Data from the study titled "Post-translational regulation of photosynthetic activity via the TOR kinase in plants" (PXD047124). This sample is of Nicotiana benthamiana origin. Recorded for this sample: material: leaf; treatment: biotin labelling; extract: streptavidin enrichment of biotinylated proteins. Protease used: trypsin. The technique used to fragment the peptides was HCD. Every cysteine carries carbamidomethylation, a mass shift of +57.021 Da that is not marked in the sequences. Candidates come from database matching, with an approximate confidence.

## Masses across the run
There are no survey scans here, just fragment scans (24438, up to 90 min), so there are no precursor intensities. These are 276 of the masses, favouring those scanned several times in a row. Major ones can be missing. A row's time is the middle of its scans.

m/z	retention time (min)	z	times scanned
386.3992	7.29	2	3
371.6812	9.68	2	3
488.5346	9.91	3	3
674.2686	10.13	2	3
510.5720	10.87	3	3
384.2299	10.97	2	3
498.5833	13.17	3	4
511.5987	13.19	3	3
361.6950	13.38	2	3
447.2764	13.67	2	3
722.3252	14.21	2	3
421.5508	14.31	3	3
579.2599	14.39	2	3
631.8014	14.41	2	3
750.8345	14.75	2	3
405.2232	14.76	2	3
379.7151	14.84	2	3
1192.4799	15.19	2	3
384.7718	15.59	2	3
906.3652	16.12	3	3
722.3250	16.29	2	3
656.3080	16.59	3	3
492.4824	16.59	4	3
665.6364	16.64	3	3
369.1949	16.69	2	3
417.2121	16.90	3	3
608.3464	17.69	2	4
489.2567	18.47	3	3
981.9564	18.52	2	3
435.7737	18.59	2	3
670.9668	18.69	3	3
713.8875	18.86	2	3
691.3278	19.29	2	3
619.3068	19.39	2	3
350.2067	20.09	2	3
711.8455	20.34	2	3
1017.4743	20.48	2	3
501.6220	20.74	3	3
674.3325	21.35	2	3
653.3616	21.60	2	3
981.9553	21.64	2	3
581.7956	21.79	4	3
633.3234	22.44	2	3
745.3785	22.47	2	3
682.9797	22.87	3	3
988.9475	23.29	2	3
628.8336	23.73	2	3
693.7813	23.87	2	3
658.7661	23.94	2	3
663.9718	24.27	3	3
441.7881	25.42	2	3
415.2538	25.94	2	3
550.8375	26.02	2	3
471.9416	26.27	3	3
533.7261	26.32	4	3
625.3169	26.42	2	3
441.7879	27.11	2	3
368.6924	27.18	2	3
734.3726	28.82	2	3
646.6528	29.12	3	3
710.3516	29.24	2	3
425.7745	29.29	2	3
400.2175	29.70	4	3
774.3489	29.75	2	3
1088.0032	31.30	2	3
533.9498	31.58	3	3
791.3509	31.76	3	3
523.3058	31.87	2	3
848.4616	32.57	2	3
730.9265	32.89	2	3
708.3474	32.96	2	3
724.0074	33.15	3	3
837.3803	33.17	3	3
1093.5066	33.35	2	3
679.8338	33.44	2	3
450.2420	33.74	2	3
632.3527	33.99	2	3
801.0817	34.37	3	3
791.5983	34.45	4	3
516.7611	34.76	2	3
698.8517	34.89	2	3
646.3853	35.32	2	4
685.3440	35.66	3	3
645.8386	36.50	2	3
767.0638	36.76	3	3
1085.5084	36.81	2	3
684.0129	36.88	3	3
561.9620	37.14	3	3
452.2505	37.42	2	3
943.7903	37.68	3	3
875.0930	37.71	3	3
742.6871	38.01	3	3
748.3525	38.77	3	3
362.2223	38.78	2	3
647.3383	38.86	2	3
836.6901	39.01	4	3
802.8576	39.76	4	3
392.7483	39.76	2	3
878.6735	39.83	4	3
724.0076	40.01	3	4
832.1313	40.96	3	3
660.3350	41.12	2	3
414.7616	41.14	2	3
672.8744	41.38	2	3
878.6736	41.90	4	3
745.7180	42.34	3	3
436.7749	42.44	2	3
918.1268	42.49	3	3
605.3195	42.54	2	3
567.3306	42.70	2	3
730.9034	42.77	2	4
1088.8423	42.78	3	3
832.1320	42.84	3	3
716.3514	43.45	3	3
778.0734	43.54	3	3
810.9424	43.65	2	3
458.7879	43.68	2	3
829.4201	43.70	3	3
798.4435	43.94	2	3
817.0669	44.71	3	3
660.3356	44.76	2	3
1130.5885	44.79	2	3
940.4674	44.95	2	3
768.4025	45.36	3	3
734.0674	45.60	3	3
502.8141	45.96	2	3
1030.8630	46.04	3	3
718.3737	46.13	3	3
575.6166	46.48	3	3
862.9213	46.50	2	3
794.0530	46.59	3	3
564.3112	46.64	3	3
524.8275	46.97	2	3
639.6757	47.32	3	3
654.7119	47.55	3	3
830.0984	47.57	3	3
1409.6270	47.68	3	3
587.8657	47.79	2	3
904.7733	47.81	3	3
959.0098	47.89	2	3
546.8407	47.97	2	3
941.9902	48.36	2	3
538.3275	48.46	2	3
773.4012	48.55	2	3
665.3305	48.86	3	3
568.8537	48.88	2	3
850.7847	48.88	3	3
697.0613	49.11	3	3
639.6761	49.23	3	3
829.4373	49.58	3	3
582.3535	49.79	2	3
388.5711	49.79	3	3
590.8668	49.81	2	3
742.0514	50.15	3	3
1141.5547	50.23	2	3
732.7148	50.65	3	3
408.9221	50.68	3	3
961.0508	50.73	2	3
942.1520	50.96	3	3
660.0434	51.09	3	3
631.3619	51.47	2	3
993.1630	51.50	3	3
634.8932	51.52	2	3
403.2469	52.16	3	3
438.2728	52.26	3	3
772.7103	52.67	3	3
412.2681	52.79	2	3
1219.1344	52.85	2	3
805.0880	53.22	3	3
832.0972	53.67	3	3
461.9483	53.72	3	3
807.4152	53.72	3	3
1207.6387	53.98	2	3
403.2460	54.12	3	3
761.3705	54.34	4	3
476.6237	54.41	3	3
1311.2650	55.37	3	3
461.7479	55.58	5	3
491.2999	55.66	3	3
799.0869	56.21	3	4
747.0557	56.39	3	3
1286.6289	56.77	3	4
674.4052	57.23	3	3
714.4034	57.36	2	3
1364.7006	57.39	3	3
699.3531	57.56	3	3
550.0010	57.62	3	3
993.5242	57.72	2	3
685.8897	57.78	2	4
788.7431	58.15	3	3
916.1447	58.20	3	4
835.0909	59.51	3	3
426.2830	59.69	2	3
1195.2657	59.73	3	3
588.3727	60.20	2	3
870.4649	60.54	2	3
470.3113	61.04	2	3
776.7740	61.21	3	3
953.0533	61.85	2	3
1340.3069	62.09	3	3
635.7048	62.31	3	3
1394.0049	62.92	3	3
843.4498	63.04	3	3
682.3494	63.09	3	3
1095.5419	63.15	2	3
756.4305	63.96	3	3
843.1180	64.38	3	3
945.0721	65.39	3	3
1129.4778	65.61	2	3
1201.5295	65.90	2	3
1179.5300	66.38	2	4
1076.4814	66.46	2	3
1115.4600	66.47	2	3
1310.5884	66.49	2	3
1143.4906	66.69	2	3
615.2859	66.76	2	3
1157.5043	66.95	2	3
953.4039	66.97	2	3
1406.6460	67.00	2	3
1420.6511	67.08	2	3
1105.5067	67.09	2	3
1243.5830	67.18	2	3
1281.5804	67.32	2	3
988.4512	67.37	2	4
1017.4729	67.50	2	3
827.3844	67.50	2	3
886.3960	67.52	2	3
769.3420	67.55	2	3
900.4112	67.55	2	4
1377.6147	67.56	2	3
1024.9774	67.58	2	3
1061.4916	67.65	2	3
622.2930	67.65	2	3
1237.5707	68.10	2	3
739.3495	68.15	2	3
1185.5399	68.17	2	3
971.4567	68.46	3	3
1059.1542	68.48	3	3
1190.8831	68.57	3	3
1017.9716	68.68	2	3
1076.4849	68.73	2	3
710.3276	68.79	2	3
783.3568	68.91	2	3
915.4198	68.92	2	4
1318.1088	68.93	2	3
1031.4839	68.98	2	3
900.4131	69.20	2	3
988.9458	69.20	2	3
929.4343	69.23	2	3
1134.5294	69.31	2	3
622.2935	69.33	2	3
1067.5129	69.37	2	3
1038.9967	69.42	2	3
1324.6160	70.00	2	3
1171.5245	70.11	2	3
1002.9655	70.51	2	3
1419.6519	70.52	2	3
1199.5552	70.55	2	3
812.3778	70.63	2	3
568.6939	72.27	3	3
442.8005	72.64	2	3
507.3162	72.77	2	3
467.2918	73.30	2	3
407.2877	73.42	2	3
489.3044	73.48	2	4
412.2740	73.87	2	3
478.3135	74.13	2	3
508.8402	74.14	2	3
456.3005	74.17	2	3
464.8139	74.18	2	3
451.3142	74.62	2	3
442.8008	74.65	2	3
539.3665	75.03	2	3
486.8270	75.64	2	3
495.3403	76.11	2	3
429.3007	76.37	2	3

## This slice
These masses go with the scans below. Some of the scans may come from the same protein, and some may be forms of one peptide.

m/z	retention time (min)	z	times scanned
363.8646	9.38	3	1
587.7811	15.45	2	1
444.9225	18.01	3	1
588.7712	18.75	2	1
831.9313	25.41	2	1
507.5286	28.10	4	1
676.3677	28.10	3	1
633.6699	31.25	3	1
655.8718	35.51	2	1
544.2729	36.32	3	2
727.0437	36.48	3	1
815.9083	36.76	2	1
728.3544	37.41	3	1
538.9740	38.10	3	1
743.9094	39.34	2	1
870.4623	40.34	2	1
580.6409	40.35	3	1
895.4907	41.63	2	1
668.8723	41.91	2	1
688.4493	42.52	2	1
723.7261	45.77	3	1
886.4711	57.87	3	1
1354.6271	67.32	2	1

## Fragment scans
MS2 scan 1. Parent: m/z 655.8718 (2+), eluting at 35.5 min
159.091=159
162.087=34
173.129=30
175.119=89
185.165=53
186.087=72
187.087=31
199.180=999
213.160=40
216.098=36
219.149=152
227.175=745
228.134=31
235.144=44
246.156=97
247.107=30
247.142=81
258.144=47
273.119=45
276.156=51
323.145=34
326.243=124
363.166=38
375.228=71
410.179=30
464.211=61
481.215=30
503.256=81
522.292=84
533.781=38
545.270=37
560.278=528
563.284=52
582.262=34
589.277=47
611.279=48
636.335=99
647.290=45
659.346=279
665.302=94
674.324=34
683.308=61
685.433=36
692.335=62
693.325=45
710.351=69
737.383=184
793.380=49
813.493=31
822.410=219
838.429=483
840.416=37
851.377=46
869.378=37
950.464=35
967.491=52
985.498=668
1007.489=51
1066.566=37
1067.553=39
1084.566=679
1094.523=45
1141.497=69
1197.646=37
Ranked matches:
- LIVFTTNFVEK (prob. 0.99)
Protein: AAA-ATPase At3g28580-like (LOC107813292, A0A1S4BZ22, Nicotiana tabacum)
What each peak is: int. IV-CO at 185.165 | a2 at 199.180 | int. IV at 213.160 | int. TN at 216.098 | int. VF-CO at 219.149 | b2 at 227.175 | int. VF at 247.142 | y2-H2O at 258.144 | y2 at 276.156 | b3 at 326.243 | int. TNF at 363.166 | int. FTTN at 464.211 | y4 at 522.292 | y9-H2O²⁺ at 533.781 | y5 at 636.335 | y6 at 737.383 | y7 at 838.429 | y8-H2O at 967.491 | y8 at 985.498 | y9 at 1084.566 | y10 at 1197.646

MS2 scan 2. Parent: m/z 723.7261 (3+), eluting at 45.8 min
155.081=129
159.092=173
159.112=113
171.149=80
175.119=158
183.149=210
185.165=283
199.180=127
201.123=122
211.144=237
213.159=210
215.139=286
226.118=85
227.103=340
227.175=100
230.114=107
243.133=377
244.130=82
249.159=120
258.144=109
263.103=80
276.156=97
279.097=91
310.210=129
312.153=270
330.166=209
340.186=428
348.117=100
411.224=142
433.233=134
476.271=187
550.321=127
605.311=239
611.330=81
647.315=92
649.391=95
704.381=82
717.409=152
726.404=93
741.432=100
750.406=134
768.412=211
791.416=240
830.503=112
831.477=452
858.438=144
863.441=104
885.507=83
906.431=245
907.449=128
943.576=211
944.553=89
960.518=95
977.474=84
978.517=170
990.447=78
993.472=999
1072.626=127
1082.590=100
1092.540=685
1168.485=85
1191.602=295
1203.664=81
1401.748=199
Ranked matches:
- IESVPELPLVVSDSVESIEK (prob. 0.99)
Protein: 60S ribosomal protein L4-1-like (LOC104247289, A0A1U7YQQ1, Nicotiana sylvestris)
What each peak is: int. LP-CO at 183.149 | int. LV-CO at 185.165 | int. SI at 201.123 | int. LP at 211.144 | int. LV at 213.159 | a2 at 215.139 | int. PE at 227.103 | b2 at 243.133 | y2-H2O at 258.144 | y2 at 276.156 | int. PLV at 310.210 | b3-H2O at 312.153 | b3 at 330.166 | int. PEL at 340.186 | b4-H2O at 411.224 | y4 at 476.271 | int. PELPL at 550.321 | y5 at 605.311 | int. PELPLV at 649.391 | y6 at 704.381 | b7-H2O at 750.406 | b7 at 768.412 | y7 at 791.416 | y8 at 906.431 | y9 at 993.472 | y10 at 1092.540 | y11 at 1191.602 | y13 at 1401.748
Likely also present: ATAMELISILEQK [z=2] - b3 at 244.130 | y6 at 717.409 | y8 at 943.576 | y9 at 1072.626 | y10 at 1203.664

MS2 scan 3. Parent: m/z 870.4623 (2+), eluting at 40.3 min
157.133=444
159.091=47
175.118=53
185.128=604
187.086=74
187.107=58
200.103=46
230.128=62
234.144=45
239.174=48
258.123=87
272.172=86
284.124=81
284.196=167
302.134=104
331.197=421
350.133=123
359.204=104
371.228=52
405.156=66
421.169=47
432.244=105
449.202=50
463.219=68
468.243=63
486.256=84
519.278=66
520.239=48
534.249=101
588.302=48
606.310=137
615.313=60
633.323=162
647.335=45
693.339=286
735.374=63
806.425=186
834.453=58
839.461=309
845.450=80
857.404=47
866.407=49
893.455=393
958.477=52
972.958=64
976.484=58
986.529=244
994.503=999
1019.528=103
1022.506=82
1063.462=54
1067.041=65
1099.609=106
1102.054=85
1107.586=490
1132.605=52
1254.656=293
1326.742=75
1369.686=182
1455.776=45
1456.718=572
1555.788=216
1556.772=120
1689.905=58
Ranked matches:
- AIVSDFITSLSSSTPSK (prob. 0.90)
Protein: Protein PHOSPHATE-INDUCED 1 (PHI-1, O82161, Nicotiana tabacum)
What each peak is: a2 at 157.133 | b2 at 185.128 | int. VS at 187.107 | y2 at 234.144 | int. VSD-H2O at 284.124 | b3 at 284.196 | int. VSD at 302.134 | y3 at 331.197 | int. SDF at 350.133 | b4 at 371.228 | y4 at 432.244 | int. VSDF at 449.202 | int. SDFI at 463.219 | b5-H2O at 468.243 | b5 at 486.256 | y5 at 519.278 | y6-H2O at 588.302 | y6 at 606.310 | b6-H2O at 615.313 | b6 at 633.323 | y7 at 693.339 | y8 at 806.425 | y9 at 893.455 | y10-H2O at 976.484 | y10 at 994.503 | y11 at 1107.586 | y12 at 1254.656 | y13 at 1369.686 | y14 at 1456.718 | y15 at 1555.788
Likely also present: RSAEYM(ox)THAPLGSLNSVGGVATEINAVNYVSPR [z=4] - y1 at 175.118 | y2 at 272.172 | y3 at 359.204 | y6 at 735.374 | y9 at 1019.528 | b9 at 1063.462 | y10 at 1132.605

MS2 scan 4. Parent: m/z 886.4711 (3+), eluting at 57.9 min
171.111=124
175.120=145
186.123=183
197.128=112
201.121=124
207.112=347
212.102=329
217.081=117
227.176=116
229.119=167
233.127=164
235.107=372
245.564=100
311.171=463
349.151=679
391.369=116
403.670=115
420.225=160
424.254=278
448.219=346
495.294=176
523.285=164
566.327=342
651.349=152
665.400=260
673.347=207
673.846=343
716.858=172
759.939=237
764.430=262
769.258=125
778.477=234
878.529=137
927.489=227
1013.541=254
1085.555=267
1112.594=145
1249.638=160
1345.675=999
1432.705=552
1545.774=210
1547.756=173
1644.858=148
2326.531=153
Ranked matches:
- SFNVPNVLAAVISPCGTYLQTFQK as its M+3 isotope (prob. 0.90)
Protein: a variant or close relative of Uncharacterized protein LOC107819466 (LOC107819466, A0AC58TID6, Nicotiana tabacum)
What each peak is: a2 at 207.112 | b2 at 235.107 | int. NVP at 311.171 | b3 at 349.151 | a4 at 420.225 | int. PNVL at 424.254 | b4 at 448.219 | int. PNVLA at 495.294 | y4 at 523.285 | int. PNVLAA at 566.327 | y5 at 651.349 | y6 at 764.430 | y7 at 927.489 | b10 at 1013.541 | y9 at 1085.555 | b11 at 1112.594

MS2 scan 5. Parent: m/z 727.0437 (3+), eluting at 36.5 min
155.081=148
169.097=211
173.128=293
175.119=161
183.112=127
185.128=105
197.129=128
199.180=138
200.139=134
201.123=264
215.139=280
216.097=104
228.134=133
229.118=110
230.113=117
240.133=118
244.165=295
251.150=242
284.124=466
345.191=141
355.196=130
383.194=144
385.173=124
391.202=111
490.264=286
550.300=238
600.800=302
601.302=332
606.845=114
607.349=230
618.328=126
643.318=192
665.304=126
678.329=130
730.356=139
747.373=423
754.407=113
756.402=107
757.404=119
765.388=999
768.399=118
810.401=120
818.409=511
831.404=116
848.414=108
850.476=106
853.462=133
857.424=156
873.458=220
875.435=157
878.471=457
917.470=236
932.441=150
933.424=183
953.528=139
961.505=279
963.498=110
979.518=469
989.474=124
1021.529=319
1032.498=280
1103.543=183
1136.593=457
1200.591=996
Ranked matches:
- HLLGETNITPADVAENLM(ox)PK (prob. 0.99)
Protein: AAA-ATPase At3g28580-like (LOC107813292, A0A1S4BZ22, Nicotiana tabacum)
What each peak is: int. PA at 169.097 | int. IT-H2O at 197.129 | int. NI-CO at 200.139 | int. IT at 215.139 | int. TN at 216.097 | int. NI at 228.134 | y2 at 244.165 | b2 at 251.150 | int. PAD at 284.124 | b7²⁺ at 383.194 | int. TPAD at 385.173 | y3 at 391.202 | b9²⁺ at 490.264 | b5 at 550.300 | y11²⁺ at 600.800 | y5-NH3 at 601.302 | y5 at 618.328 | y6-NH3 at 730.356 | y6 at 747.373 | y7-CH4SO at 754.407 | b7 at 765.388 | y7 at 818.409 | a8 at 850.476 | b8 at 878.471 | y8 at 917.470 | b9-H2O at 961.505 | b9 at 979.518 | y19²⁺ at 1021.529 | y9 at 1032.498 | y10 at 1103.543 | y11-CH4SO at 1136.593 | y11 at 1200.591

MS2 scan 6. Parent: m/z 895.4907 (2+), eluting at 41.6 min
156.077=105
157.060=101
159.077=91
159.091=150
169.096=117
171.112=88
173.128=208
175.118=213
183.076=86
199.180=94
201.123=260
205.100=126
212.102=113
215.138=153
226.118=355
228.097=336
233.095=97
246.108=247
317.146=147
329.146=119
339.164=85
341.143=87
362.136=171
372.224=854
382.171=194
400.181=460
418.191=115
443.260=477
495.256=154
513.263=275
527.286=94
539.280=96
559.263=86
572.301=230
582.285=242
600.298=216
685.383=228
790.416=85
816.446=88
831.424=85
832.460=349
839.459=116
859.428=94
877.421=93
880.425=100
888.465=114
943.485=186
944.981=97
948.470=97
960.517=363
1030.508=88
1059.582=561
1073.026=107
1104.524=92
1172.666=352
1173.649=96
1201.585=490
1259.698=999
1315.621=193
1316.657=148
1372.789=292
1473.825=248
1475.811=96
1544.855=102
Ranked matches:
- SSAATISLVQFIEAPQK (prob. 0.99)
Protein: RING-type E3 ubiquitin transferase (LOC104234470, A0A1U7X2F8, Nicotiana sylvestris)
What each peak is: b2-H2O at 157.060 | int. SA at 159.077 | int. AP at 169.096 | int. IS-CO at 173.128 | int. IS at 201.123 | int. TI at 215.138 | int. PQ at 226.118 | b3-H2O at 228.097 | b3 at 246.108 | b4 at 317.146 | y3 at 372.224 | b5-H2O at 400.181 | b5 at 418.191 | y4 at 443.260 | b6-H2O at 513.263 | y5 at 572.301 | b7-H2O at 600.298 | y6 at 685.383 | y7 at 832.460 | y8-NH3 at 943.485 | y8 at 960.517 | y9 at 1059.582 | y10 at 1172.666 | y11 at 1259.698 | y12 at 1372.789 | y13 at 1473.825 | y14 at 1544.855

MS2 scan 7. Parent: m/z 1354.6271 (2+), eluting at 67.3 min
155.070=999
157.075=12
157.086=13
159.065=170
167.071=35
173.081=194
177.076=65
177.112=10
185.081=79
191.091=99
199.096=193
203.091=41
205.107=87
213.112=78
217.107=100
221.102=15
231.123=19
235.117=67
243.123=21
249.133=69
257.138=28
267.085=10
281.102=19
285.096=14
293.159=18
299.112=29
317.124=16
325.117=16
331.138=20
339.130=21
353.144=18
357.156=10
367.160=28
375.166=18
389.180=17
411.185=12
Ranked matches: unidentified

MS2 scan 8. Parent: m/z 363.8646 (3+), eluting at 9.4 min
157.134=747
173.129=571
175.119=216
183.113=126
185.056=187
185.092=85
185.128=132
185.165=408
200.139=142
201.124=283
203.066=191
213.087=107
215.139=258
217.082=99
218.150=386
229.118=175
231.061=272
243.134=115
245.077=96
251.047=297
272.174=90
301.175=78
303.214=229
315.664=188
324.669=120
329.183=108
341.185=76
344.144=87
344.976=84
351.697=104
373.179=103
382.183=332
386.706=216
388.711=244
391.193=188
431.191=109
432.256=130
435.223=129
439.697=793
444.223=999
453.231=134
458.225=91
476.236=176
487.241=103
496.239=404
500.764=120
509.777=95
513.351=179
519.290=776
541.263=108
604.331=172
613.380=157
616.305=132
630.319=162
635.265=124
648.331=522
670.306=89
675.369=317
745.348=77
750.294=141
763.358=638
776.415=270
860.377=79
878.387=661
Ranked matches:
- ALETAKEEAK (prob. 0.99)
Protein: AAA-ATPase At3g28580-like (LOC107813292, A0A1S4BZ22, Nicotiana tabacum)
What each peak is: a2 at 157.134 | b2 at 185.128 | y2-H2O at 200.139 | y2-NH3 at 201.124 | y2 at 218.150 | y3-H2O at 329.183 | y7²⁺ at 388.711 | y8-H2O²⁺ at 444.223 | y8²⁺ at 453.231 | y4-H2O at 458.225 | y4 at 476.236 | y9-H2O²⁺ at 500.764 | y9²⁺ at 509.777 | y5 at 604.331 | y6 at 675.369 | y7 at 776.415
Likely also present: VLDDESERK [z=3] - y2 at 303.214 | y3 at 432.256 | y4 at 519.290 | y5 at 648.331 | y6 at 763.358 | y7 at 878.387

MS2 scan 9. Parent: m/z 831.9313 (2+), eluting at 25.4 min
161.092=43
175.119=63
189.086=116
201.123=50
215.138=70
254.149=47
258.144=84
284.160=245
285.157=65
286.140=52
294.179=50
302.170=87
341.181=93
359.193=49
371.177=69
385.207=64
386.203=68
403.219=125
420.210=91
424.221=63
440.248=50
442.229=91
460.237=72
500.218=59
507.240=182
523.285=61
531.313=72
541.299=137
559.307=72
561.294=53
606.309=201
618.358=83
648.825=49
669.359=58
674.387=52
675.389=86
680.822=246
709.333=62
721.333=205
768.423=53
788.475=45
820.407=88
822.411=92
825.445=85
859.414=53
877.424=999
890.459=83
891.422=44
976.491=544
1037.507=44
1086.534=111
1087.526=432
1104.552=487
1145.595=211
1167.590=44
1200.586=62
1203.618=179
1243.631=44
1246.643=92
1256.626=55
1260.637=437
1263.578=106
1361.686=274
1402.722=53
Ranked matches:
- TSLTGVQVGVDVSGSEK (prob. 0.99)
Protein: Amino acid permease 6-like (LOC107764904, A0AC58SQB2, Nicotiana tabacum)
What each peak is: a2 at 161.092 | b2 at 189.086 | int. SL at 201.123 | int. LT at 215.138 | y2-H2O at 258.144 | b3-H2O at 284.160 | int. GVQ at 285.157 | b3 at 302.170 | int. SLTG at 359.193 | b4-H2O at 385.207 | int. TGVQ at 386.203 | b4 at 403.219 | y4 at 420.210 | b5-H2O at 442.229 | b5 at 460.237 | y5 at 507.240 | a6 at 531.313 | b6-H2O at 541.299 | b6 at 559.307 | y6 at 606.309 | b7-H2O at 669.359 | y7 at 721.333 | b8-H2O at 768.423 | y8 at 820.407 | b9-H2O at 825.445 | y9-H2O at 859.414 | y9 at 877.424 | y10 at 976.491 | y11-H2O at 1086.534 | y11-NH3 at 1087.526 | y11 at 1104.552 | y12 at 1203.618 | y13 at 1260.637 | y14 at 1361.686

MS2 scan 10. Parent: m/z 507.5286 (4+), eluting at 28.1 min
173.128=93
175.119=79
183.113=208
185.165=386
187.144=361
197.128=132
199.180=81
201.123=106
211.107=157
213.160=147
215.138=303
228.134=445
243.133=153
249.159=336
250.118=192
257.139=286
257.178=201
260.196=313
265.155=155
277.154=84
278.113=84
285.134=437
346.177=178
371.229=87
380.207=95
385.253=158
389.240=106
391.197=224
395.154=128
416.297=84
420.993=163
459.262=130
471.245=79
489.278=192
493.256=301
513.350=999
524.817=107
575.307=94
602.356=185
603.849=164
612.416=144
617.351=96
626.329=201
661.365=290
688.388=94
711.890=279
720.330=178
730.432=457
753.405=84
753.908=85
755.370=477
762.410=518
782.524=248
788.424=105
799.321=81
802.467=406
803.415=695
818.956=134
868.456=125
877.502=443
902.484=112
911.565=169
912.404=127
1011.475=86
Ranked matches:
- LNYLTTDGTHEGLVPLRK (prob. 0.99)
Protein: Uncharacterized protein LOC107819466 (LOC107819466, A0AC58TID6, Nicotiana tabacum)
What each peak is: b2-NH3 at 211.107 | b2 at 228.134 | y4²⁺ at 257.178 | b3 at 391.197 | y3 at 416.297 | y4 at 513.350 | y9²⁺ at 524.817 | y11²⁺ at 603.849 | y5 at 612.416 | y12²⁺ at 661.365 | y13²⁺ at 711.890 | y14-H2O²⁺ at 753.405 | y14-H2O²⁺ 13C at 753.908 | y14²⁺ at 762.410 | y7 at 782.524 | y15²⁺ at 818.956 | y8 at 911.565

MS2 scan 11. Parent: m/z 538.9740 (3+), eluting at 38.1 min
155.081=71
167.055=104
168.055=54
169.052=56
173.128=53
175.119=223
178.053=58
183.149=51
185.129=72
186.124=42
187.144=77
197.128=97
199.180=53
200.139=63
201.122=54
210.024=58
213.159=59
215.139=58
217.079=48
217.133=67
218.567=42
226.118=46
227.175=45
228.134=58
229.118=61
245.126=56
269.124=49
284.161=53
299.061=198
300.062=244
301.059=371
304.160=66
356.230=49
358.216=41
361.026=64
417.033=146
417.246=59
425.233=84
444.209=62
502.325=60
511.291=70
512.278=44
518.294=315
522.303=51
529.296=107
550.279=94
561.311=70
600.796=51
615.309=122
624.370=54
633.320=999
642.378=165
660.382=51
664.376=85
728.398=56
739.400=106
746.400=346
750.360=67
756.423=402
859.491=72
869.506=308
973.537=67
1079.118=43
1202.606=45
Ranked matches:
- KLADTLNLIDTIER (prob. 0.99)
Protein: 5-epi-aristolochene synthase (EAS3, Q40577, Nicotiana tabacum)
What each peak is: y1 at 175.119 | int. LA at 185.129 | int. TL-CO at 187.144 | int. TL-H2O at 197.128 | int. LI-CO at 199.180 | int. LN-CO at 200.139 | int. ID-CO at 201.122 | int. TL at 215.139 | int. DT at 217.079 | int. LI at 227.175 | int. LN at 228.134 | int. ID at 229.118 | y2 at 304.160 | y3 at 417.246 | int. DTLN at 444.209 | b5-H2O at 511.291 | b5-NH3 at 512.278 | y4 at 518.294 | b5 at 529.296 | y5-H2O at 615.309 | b6-H2O at 624.370 | y5 at 633.320 | b6 at 642.378 | y6-H2O at 728.398 | b7-NH3 at 739.400 | y6 at 746.400 | b7 at 756.423 | y7 at 859.491 | b8 at 869.506 | y8 at 973.537

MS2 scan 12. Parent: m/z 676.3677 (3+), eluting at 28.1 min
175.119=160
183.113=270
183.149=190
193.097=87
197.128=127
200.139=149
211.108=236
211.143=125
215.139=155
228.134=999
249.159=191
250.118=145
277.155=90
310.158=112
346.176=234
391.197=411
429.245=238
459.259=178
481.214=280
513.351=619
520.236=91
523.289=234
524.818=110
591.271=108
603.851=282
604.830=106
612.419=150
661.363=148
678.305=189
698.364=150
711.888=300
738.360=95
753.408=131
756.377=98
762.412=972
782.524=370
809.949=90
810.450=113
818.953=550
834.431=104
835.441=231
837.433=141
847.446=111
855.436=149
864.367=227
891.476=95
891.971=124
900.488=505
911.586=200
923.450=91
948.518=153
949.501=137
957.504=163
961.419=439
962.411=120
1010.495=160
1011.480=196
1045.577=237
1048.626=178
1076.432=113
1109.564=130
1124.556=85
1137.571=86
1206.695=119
The same neutral mass as scan 10, at another charge and at about the same time. The peaks in common include that scan's y5, y7, y9²⁺, y11²⁺, y12²⁺, y13²⁺, y14²⁺ and y15²⁺.
Ranked matches:
- LNYLTTDGTHEGLVPLRK (prob. 0.99)
Protein: Uncharacterized protein LOC107819466 (LOC107819466, A0AC58TID6, Nicotiana tabacum)
What each peak is: int. PL-CO at 183.149 | int. VP at 197.128 | a2 at 200.139 | b2-NH3 at 211.108 | int. PL at 211.143 | int. LT at 215.139 | b2 at 228.134 | int. YL-CO at 249.159 | int. YL at 277.155 | b3 at 391.197 | y4 at 513.351 | y9²⁺ at 524.818 | y11²⁺ at 603.851 | y5 at 612.419 | y12²⁺ at 661.363 | y13²⁺ at 711.888 | y14-H2O²⁺ at 753.408 | y14²⁺ at 762.412 | y7 at 782.524 | y15-H2O²⁺ at 809.949 | y15-H2O²⁺ 13C at 810.450 | y15²⁺ at 818.953 | y16-H2O²⁺ at 891.476 | y16-NH3²⁺ at 891.971 | y16²⁺ at 900.488 | y17²⁺ at 957.504 | y9 at 1048.626 | y11 at 1206.695

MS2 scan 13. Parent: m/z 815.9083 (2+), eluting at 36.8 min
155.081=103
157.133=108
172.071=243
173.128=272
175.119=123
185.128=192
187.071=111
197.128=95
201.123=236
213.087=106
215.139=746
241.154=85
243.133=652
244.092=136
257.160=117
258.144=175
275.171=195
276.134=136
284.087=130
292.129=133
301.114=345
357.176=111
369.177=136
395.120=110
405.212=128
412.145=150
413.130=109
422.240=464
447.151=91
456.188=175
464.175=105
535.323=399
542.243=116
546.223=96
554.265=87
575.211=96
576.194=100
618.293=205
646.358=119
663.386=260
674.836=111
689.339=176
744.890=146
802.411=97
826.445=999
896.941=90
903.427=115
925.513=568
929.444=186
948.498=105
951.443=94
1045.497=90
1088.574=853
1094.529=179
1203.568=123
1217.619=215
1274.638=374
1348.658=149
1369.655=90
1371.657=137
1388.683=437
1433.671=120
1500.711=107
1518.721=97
Ranked matches:
- IENGEYVYQLFQK (prob. 0.99)
Protein: Uncharacterized protein LOC107819466 (LOC107819466, A0AC58TID6, Nicotiana tabacum)
What each peak is: int. NG at 172.071 | int. GE at 187.071 | a2 at 215.139 | b2 at 243.133 | int. EN at 244.092 | y2-H2O at 257.160 | y2-NH3 at 258.144 | y2 at 275.171 | int. FQ at 276.134 | int. YQ at 292.129 | int. ENG at 301.114 | b3 at 357.176 | y3-NH3 at 405.212 | y3 at 422.240 | int. NGEY at 464.175 | y4 at 535.323 | y5-NH3 at 646.358 | y5 at 663.386 | y6 at 826.445 | y7 at 925.513 | y8 at 1088.574 | y9 at 1217.619 | y10 at 1274.638 | y11-NH3 at 1371.657 | y11 at 1388.683 | y12-NH3 at 1500.711

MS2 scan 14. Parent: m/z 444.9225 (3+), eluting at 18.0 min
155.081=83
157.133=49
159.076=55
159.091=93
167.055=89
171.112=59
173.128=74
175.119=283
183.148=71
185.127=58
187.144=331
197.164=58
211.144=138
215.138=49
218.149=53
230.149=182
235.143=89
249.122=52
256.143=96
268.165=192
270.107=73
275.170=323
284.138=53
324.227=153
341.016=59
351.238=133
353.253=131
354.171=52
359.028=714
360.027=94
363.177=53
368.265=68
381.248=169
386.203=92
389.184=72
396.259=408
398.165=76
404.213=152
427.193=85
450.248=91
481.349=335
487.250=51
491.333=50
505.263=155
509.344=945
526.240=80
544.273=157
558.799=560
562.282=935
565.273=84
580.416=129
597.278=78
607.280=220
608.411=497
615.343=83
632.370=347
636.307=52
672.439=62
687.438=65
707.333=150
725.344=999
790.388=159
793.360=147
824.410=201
Ranked matches:
- KGPLIVYGTEGAK (prob. 0.99)
Protein: 60S ribosomal protein L4-1-like (LOC104247289, A0A1U7YQQ1, Nicotiana sylvestris)
What each peak is: int. GP at 155.081 | int. GT at 159.076 | int. PL-CO at 183.148 | int. PL at 211.144 | y2 at 218.149 | int. GPL at 268.165 | y3 at 275.170 | int. PLI at 324.227 | y7-H2O²⁺ at 354.171 | y7²⁺ at 363.177 | a4 at 368.265 | int. GPLI at 381.248 | y4-H2O at 386.203 | b4 at 396.259 | y4 at 404.213 | a5 at 481.349 | y5-H2O at 487.250 | b5-H2O at 491.333 | y5 at 505.263 | b5 at 509.344 | y6-H2O at 544.273 | y6 at 562.282 | a6 at 580.416 | b6 at 608.411 | y7-H2O at 707.333 | y7 at 725.344 | y8 at 824.410

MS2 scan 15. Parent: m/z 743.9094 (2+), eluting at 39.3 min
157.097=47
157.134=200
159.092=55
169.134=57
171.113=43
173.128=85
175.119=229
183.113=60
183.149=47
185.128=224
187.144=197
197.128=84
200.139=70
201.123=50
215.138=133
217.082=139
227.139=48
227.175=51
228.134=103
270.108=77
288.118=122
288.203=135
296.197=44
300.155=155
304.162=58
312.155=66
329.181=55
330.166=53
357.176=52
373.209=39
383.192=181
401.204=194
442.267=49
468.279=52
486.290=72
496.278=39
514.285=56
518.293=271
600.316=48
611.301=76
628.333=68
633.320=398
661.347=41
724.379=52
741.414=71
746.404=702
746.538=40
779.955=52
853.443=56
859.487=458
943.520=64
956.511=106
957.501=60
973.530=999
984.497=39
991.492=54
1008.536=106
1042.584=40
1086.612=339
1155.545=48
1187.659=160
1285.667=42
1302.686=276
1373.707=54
Compared with scan 11, the neutral mass is about 128.10 Da lighter. Shared peaks include scan 11's y1, y2, y4, y5, y6, y7 and y8. Moved by the same mass: that scan's b5 to 401.204 (b4 here), b6 to 514.285 (b5 here), b7 to 628.333 (b6 here), b8 to 741.414 (b7 here).
Ranked matches:
- LADTLNLIDTIER (prob. 0.99)
Protein: 5-epi-aristolochene synthase (EAS3, Q40577, Nicotiana tabacum)
What each peak is: a2 at 157.134 | y1 at 175.119 | b2 at 185.128 | int. TL-CO at 187.144 | int. TL-H2O at 197.128 | int. LN-CO at 200.139 | int. TL at 215.138 | int. DT at 217.082 | int. LI at 227.175 | int. LN at 228.134 | int. ADT-H2O at 270.108 | int. ADT at 288.118 | b3 at 300.155 | y2 at 304.162 | int. DTL-H2O at 312.155 | int. TLN at 329.181 | int. DTL at 330.166 | a4 at 373.209 | b4-H2O at 383.192 | b4 at 401.204 | int. TLNL at 442.267 | a5 at 486.290 | b5-H2O at 496.278 | b5 at 514.285 | y4 at 518.293 | b6-NH3 at 611.301 | b6 at 628.333 | y5 at 633.320 | b7-NH3 at 724.379 | b7 at 741.414 | y6 at 746.404 | y7 at 859.487 | y8-NH3 at 956.511 | y8 at 973.530 | y9 at 1086.612 | y10 at 1187.659 | y11-NH3 at 1285.667 | y11 at 1302.686

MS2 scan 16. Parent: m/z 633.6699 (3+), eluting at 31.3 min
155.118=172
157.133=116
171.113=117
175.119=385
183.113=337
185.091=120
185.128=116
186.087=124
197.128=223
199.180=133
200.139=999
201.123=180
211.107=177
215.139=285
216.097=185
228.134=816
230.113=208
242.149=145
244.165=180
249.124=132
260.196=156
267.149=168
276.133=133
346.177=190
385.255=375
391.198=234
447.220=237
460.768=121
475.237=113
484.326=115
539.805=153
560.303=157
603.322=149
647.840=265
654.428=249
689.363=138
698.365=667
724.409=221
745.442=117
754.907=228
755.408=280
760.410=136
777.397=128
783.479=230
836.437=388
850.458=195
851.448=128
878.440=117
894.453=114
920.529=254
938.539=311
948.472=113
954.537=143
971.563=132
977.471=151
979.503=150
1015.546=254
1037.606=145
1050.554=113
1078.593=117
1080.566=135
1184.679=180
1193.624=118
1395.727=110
Against scan 12, this peptide measures about 128.09 Da lighter. Recurring here: that scan's b2 and b3. Moved by the same mass, divided by the ion's charge: that scan's y4 to 385.255 (y3 here), y5 to 484.326 (y4 here), y7 to 654.428 (y6 here), y9 to 920.529 (y8 here), y9²⁺ to 460.768 (y8²⁺ here).
Ranked matches:
- LNYLTTDGTHEGLVPLR (prob. 0.99)
Protein: Uncharacterized protein LOC107819466 (LOC107819466, A0AC58TID6, Nicotiana tabacum)
What each peak is: int. GL at 171.113 | y1 at 175.119 | int. VP at 197.128 | a2 at 200.139 | b2-NH3 at 211.107 | int. LT at 215.139 | b2 at 228.134 | y3 at 385.255 | b3 at 391.198 | y8²⁺ at 460.768 | y4 at 484.326 | y10²⁺ at 539.805 | y12²⁺ at 647.840 | y6 at 654.428 | y13²⁺ at 698.365 | y14²⁺ at 754.907 | y14²⁺ 13C at 755.408 | y7 at 783.479 | y15²⁺ at 836.437 | y8 at 920.529 | y10 at 1078.593 | y11 at 1193.624 | y13 at 1395.727

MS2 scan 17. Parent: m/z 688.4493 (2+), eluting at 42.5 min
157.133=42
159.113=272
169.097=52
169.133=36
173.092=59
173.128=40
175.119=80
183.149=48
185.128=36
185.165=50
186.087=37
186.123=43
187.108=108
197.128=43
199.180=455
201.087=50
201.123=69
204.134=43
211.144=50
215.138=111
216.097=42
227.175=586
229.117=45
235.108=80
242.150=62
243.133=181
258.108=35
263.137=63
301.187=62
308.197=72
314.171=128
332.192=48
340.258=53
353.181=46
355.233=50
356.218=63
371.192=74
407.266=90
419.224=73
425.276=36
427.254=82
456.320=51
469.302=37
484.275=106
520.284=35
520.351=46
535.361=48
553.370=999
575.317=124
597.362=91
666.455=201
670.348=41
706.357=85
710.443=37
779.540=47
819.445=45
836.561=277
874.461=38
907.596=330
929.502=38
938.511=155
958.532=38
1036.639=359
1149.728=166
Ranked matches:
- ILIEAGILPPLVK (prob. 0.99)
Protein: a variant or close relative of RING-type E3 ubiquitin transferase (LOC104234470, A0A1U7X2F8, Nicotiana sylvestris)
What each peak is: int. EA-CO at 173.092 | int. LP-CO at 183.149 | a2 at 199.180 | int. EA at 201.087 | int. LP at 211.144 | int. IE-CO at 215.138 | b2 at 227.175 | int. AGI at 242.150 | int. IE at 243.133 | int. EAG at 258.108 | int. LPP at 308.197 | int. IEA at 314.171 | b3 at 340.258 | int. AGIL at 355.233 | int. LIE at 356.218 | int. IEAG at 371.192 | int. PPLV at 407.266 | int. LIEA at 427.254 | y4 at 456.320 | b4 at 469.302 | y5 at 553.370 | b6 at 597.362 | y6 at 666.455 | b7 at 710.443 | y7 at 779.540 | y8 at 836.561 | y9 at 907.596 | y10 at 1036.639 | y11 at 1149.728
Likely also present: SVSGAFRPGVLTALMGVSGAGK [z=3] - b2 at 187.108 | y2 at 204.134 | y4 at 332.192 | y5 at 419.224 | y7 at 575.317 | y8 at 706.357

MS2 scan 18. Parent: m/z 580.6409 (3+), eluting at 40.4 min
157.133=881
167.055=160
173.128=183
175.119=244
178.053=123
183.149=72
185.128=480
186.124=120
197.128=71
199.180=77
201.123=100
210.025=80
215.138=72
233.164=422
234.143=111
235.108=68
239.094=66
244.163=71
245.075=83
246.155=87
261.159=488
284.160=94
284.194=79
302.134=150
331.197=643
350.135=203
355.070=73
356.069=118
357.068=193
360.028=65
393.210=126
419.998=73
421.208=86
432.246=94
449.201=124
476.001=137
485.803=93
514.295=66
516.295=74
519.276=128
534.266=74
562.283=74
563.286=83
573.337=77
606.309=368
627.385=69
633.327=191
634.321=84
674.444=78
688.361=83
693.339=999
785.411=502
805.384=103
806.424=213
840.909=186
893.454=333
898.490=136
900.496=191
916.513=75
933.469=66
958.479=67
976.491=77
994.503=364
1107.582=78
Same neutral mass as scan 3, in a different charge state and at about the same time. Recurring here: scan 3's y4, y5, y6, y7, y8, y9, y10 and y11.
Ranked matches:
- AIVSDFITSLSSSTPSK (prob. 0.99)
Protein: Protein PHOSPHATE-INDUCED 1 (PHI-1, O82161, Nicotiana tabacum)
What each peak is: a2 at 157.133 | int. SL-CO at 173.128 | b2 at 185.128 | int. IT-H2O at 197.128 | int. SL at 201.123 | int. IT at 215.138 | int. FI-CO at 233.164 | y2 at 234.143 | int. FI at 261.159 | b3 at 284.194 | int. VSD at 302.134 | y3 at 331.197 | int. SDF at 350.135 | y4 at 432.246 | int. VSDF at 449.201 | y5 at 519.276 | y6 at 606.309 | b6 at 633.327 | y7 at 693.339 | y8 at 806.424 | y9 at 893.454 | y10-H2O at 976.491 | y10 at 994.503 | y11 at 1107.582

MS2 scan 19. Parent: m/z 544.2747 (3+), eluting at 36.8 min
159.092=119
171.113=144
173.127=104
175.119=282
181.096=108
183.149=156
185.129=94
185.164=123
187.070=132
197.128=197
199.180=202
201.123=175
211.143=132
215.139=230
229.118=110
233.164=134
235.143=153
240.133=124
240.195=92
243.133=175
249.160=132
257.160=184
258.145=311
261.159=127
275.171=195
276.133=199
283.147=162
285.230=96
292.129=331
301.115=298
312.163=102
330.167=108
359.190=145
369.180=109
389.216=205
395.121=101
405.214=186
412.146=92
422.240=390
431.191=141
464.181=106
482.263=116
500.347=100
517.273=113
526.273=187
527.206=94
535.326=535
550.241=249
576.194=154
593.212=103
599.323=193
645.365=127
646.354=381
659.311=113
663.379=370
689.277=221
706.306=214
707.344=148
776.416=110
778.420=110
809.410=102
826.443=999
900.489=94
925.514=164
The same neutral mass as scan 13, at another charge and at about the same time. The peaks in common include that scan's b2, y2, y3, y4, y5, y6 and y7.
Ranked matches:
- IENGEYVYQLFQK (prob. 0.99)
Protein: Uncharacterized protein LOC107819466 (LOC107819466, A0AC58TID6, Nicotiana tabacum)
What each peak is: a2 at 215.139 | b2 at 243.133 | y2-H2O at 257.160 | y2-NH3 at 258.145 | y2 at 275.171 | int. ENG at 301.115 | int. QLF at 389.216 | y3-NH3 at 405.214 | y3 at 422.240 | int. NGEY at 464.181 | int. QLFQ at 517.273 | y4 at 535.326 | y5-NH3 at 646.354 | y5 at 663.379 | b6-NH3 at 689.277 | b6 at 706.306 | y6-NH3 at 809.410 | y6 at 826.443 | y7 at 925.514

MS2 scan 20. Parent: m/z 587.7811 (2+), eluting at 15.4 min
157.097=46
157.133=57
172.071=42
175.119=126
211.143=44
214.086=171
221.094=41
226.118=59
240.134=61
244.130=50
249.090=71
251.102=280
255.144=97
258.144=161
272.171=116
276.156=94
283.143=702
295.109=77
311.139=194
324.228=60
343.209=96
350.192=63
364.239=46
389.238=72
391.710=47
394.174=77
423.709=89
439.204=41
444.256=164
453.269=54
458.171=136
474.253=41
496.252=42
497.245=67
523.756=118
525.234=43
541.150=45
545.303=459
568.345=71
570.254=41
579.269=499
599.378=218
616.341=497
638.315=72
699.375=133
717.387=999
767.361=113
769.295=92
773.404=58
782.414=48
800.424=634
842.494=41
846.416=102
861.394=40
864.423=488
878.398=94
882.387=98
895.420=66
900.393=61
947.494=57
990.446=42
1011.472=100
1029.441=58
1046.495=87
Ranked matches:
- YFM(ox)TATTAPR (prob. 0.99)
Protein: Uncharacterized protein LOC107819466 (LOC107819466, A0AC58TID6, Nicotiana tabacum)
What each peak is: y1 at 175.119 | int. M(ox)T-CO at 221.094 | int. M(ox)T at 249.090 | y2-NH3 at 255.144 | y2 at 272.171 | a2 at 283.143 | int. FM(ox) at 295.109 | b2 at 311.139 | y3 at 343.209 | y7-H2O²⁺ at 350.192 | b3-CH4SO at 394.174 | y8-H2O²⁺ at 423.709 | y4 at 444.256 | b3 at 458.171 | y9-H2O²⁺ at 497.245 | y5 at 545.303 | precursor-NH3²⁺ at 579.269 | y6 at 616.341 | y7-H2O at 699.375 | y7 at 717.387 | y8-CH4SO at 800.424 | y8-H2O at 846.416 | y8 at 864.423 | y9-CH4SO at 947.494

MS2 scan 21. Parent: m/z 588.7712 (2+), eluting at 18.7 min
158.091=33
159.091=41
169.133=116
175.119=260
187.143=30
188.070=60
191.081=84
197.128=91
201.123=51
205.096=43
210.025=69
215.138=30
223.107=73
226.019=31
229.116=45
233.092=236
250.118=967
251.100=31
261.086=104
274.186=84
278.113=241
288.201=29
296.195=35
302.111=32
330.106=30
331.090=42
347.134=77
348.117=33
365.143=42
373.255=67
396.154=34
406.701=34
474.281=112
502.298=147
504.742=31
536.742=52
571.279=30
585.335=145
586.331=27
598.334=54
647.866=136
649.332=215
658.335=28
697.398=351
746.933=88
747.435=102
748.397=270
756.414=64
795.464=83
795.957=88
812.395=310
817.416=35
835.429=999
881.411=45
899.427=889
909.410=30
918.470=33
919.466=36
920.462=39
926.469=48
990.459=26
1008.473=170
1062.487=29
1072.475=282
Ranked matches:
- NYSYM(ox)EVVR (prob. 0.99)
Protein: Amino acid permease 6-like (LOC107764904, A0AC58SQB2, Nicotiana tabacum)
What each peak is: y1-NH3 at 158.091 | y1 at 175.119 | int. EV-CO at 201.123 | int. YS-CO at 223.107 | int. EV at 229.116 | int. YS-H2O at 233.092 | a2 at 250.118 | int. YS at 251.100 | b2-NH3 at 261.086 | y2 at 274.186 | b2 at 278.113 | b3-H2O at 347.134 | b3-NH3 at 348.117 | b3 at 365.143 | y3 at 373.255 | y6²⁺ at 406.701 | y4 at 502.298 | y5-CH4SO at 585.335 | y5 at 649.332 | y6-CH4SO at 748.397 | y6 at 812.395 | y7-CH4SO at 835.429 | y7-H2O at 881.411 | y7 at 899.427 | y8 at 1062.487

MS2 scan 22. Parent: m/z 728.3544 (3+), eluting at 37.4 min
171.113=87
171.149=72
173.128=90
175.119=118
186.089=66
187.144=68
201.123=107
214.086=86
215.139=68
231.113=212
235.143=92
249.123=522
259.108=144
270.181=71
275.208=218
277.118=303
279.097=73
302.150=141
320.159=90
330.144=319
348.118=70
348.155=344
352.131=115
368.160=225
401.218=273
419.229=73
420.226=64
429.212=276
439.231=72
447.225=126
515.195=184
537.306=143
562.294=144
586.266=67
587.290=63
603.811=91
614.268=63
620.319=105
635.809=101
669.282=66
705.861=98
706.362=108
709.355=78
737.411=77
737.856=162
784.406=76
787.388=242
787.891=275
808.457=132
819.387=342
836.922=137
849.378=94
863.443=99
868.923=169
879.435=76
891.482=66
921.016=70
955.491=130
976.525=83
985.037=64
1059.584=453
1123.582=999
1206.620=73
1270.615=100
Ranked matches:
- EFAVVYGFM(ox)PAM(ox)ATVFDKK (prob. 0.99)
Protein: Uncharacterized protein LOC107819466 (LOC107819466, A0AC58TID6, Nicotiana tabacum)
What each peak is: int. AV at 171.113 | int. TV-CO at 173.128 | int. TV at 201.123 | a2 at 249.123 | b2-H2O at 259.108 | int. AVV at 270.181 | y2 at 275.208 | b2 at 277.118 | a3 at 320.159 | b3-H2O at 330.144 | b3 at 348.155 | int. GFM(ox) at 352.131 | int. YGF at 368.160 | a4 at 419.229 | b4-H2O at 429.212 | b4 at 447.225 | int. YGFM(ox) at 515.195 | y4 at 537.306 | y10²⁺ at 562.294 | y11-CH4SO²⁺ at 603.811 | y11²⁺ at 635.809 | y13-CH4SO²⁺ at 705.861 | y13-CH4SO²⁺ 13C at 706.362 | b6 at 709.355 | y6 at 737.411 | y13²⁺ at 737.856 | y14-CH4SO²⁺ at 787.388 | y14-CH4SO²⁺ 13C at 787.891 | y7 at 808.457 | y14²⁺ at 819.387 | y15-CH4SO²⁺ at 836.922 | y15²⁺ at 868.923 | y8 at 955.491 | y10-CH4SO at 1059.584 | y10 at 1123.582 | y11-CH4SO at 1206.620 | y11 at 1270.615

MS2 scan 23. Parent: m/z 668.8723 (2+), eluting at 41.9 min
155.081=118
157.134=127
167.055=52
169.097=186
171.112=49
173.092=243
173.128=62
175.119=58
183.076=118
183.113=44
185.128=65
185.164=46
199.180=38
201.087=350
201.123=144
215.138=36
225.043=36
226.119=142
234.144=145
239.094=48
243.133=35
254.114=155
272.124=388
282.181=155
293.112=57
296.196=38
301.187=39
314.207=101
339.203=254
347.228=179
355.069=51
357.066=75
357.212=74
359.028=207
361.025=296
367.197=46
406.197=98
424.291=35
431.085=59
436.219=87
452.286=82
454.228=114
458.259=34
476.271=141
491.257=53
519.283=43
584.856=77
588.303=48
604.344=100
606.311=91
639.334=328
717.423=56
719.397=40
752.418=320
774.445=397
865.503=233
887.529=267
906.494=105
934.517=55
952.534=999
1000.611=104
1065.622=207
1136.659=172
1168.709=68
Ranked matches:
- EAAISLLYELSK (prob. 0.99)
Protein: RING-type E3 ubiquitin transferase (LOC104234470, A0A1U7X2F8, Nicotiana sylvestris)
What each peak is: int. AI-CO at 157.134 | a2 at 173.092 | int. IS-CO at 173.128 | b2-H2O at 183.076 | int. IS-H2O at 183.113 | int. AI at 185.128 | b2 at 201.087 | int. IS at 201.123 | int. EL-CO at 215.138 | y2 at 234.144 | int. EL at 243.133 | b3-H2O at 254.114 | b3 at 272.124 | int. YE at 293.112 | int. ISL-H2O at 296.196 | int. ISL at 314.207 | y3 at 347.228 | b4-H2O at 367.197 | int. LYE at 406.197 | b5-H2O at 454.228 | y4-H2O at 458.259 | y4 at 476.271 | int. LLYE at 519.283 | y11²⁺ at 604.344 | y5 at 639.334 | y6 at 752.418 | y7 at 865.503 | y8-H2O at 934.517 | y8 at 952.534 | y9 at 1065.622 | y10 at 1136.659

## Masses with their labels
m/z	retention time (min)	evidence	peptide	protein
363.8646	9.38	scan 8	ALETAKEEAK	AAA-ATPase At3g28580-like (A0A1S4BZ22)
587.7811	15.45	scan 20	YFM(ox)TATTAPR	Uncharacterized protein LOC107819466 (A0AC58TID6)
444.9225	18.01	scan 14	KGPLIVYGTEGAK	60S ribosomal protein L4-1-like (A0A1U7YQQ1)
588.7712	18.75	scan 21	NYSYM(ox)EVVR	Amino acid permease 6-like (A0AC58SQB2)
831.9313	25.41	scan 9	TSLTGVQVGVDVSGSEK	Amino acid permease 6-like (A0AC58SQB2)
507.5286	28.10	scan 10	LNYLTTDGTHEGLVPLRK	Uncharacterized protein LOC107819466 (A0AC58TID6)
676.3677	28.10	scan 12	LNYLTTDGTHEGLVPLRK	Uncharacterized protein LOC107819466 (A0AC58TID6)
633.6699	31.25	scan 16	LNYLTTDGTHEGLVPLR	Uncharacterized protein LOC107819466 (A0AC58TID6)
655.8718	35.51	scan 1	LIVFTTNFVEK	AAA-ATPase At3g28580-like (A0A1S4BZ22)
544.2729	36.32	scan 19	IENGEYVYQLFQK	Uncharacterized protein LOC107819466 (A0AC58TID6)
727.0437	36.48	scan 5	HLLGETNITPADVAENLM(ox)PK	AAA-ATPase At3g28580-like (A0A1S4BZ22)
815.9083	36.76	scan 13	IENGEYVYQLFQK	Uncharacterized protein LOC107819466 (A0AC58TID6)
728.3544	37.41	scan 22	EFAVVYGFM(ox)PAM(ox)ATVFDKK	Uncharacterized protein LOC107819466 (A0AC58TID6)
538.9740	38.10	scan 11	KLADTLNLIDTIER	EAS3
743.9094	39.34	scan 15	LADTLNLIDTIER	EAS3
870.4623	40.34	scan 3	AIVSDFITSLSSSTPSK	PHI-1
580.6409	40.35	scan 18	AIVSDFITSLSSSTPSK	PHI-1
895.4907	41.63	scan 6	SSAATISLVQFIEAPQK	RING-type E3 ubiquitin transferase (A0A1U7X2F8)
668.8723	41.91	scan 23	EAAISLLYELSK	RING-type E3 ubiquitin transferase (A0A1U7X2F8)
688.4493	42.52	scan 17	ILIEAGILPPLVK	a variant or close relative of RING-type E3 ubiquitin transferase (A0A1U7X2F8)
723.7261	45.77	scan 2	IESVPELPLVVSDSVESIEK	60S ribosomal protein L4-1-like (A0A1U7YQQ1)
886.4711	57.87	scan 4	SFNVPNVLAAVISPCGTYLQTFQK as its M+3 isotope	a variant or close relative of Uncharacterized protein LOC107819466 (A0AC58TID6)
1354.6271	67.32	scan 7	unknown	-

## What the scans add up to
- Scans 1, 5 and 8: 3 peptides of AAA-ATPase At3g28580-like (LOC107813292, A0A1S4BZ22, Nicotiana tabacum). These scans cover residues 369-379, 425-444 and 460-469 of its 541 residues.
- Scans 2 and 14: 2 peptides of 60S ribosomal protein L4-1-like (LOC104247289, A0A1U7YQQ1, Nicotiana sylvestris). These scans cover residues 148-167 and 209-221 of its 405 residues.
- Scans 4, 10, 12, 13, 16, 19, 20 and 22: 6 peptides of Uncharacterized protein LOC107819466 (LOC107819466, A0AC58TID6, Nicotiana tabacum) or of its close relatives.
- Scans 6, 17 and 23: 3 peptides of RING-type E3 ubiquitin transferase (LOC104234470, A0A1U7X2F8, Nicotiana sylvestris) or of its close relatives.
- Scans 9 and 21: 2 peptides of Amino acid permease 6-like (LOC107764904, A0AC58SQB2, Nicotiana tabacum). These scans cover residues 108-116 and 230-246 of its 491 residues.
- Scans 11 and 15: 2 peptides of 5-epi-aristolochene synthase (EAS3, Q40577, Nicotiana tabacum). These scans cover residues 63-76 of its 548 residues.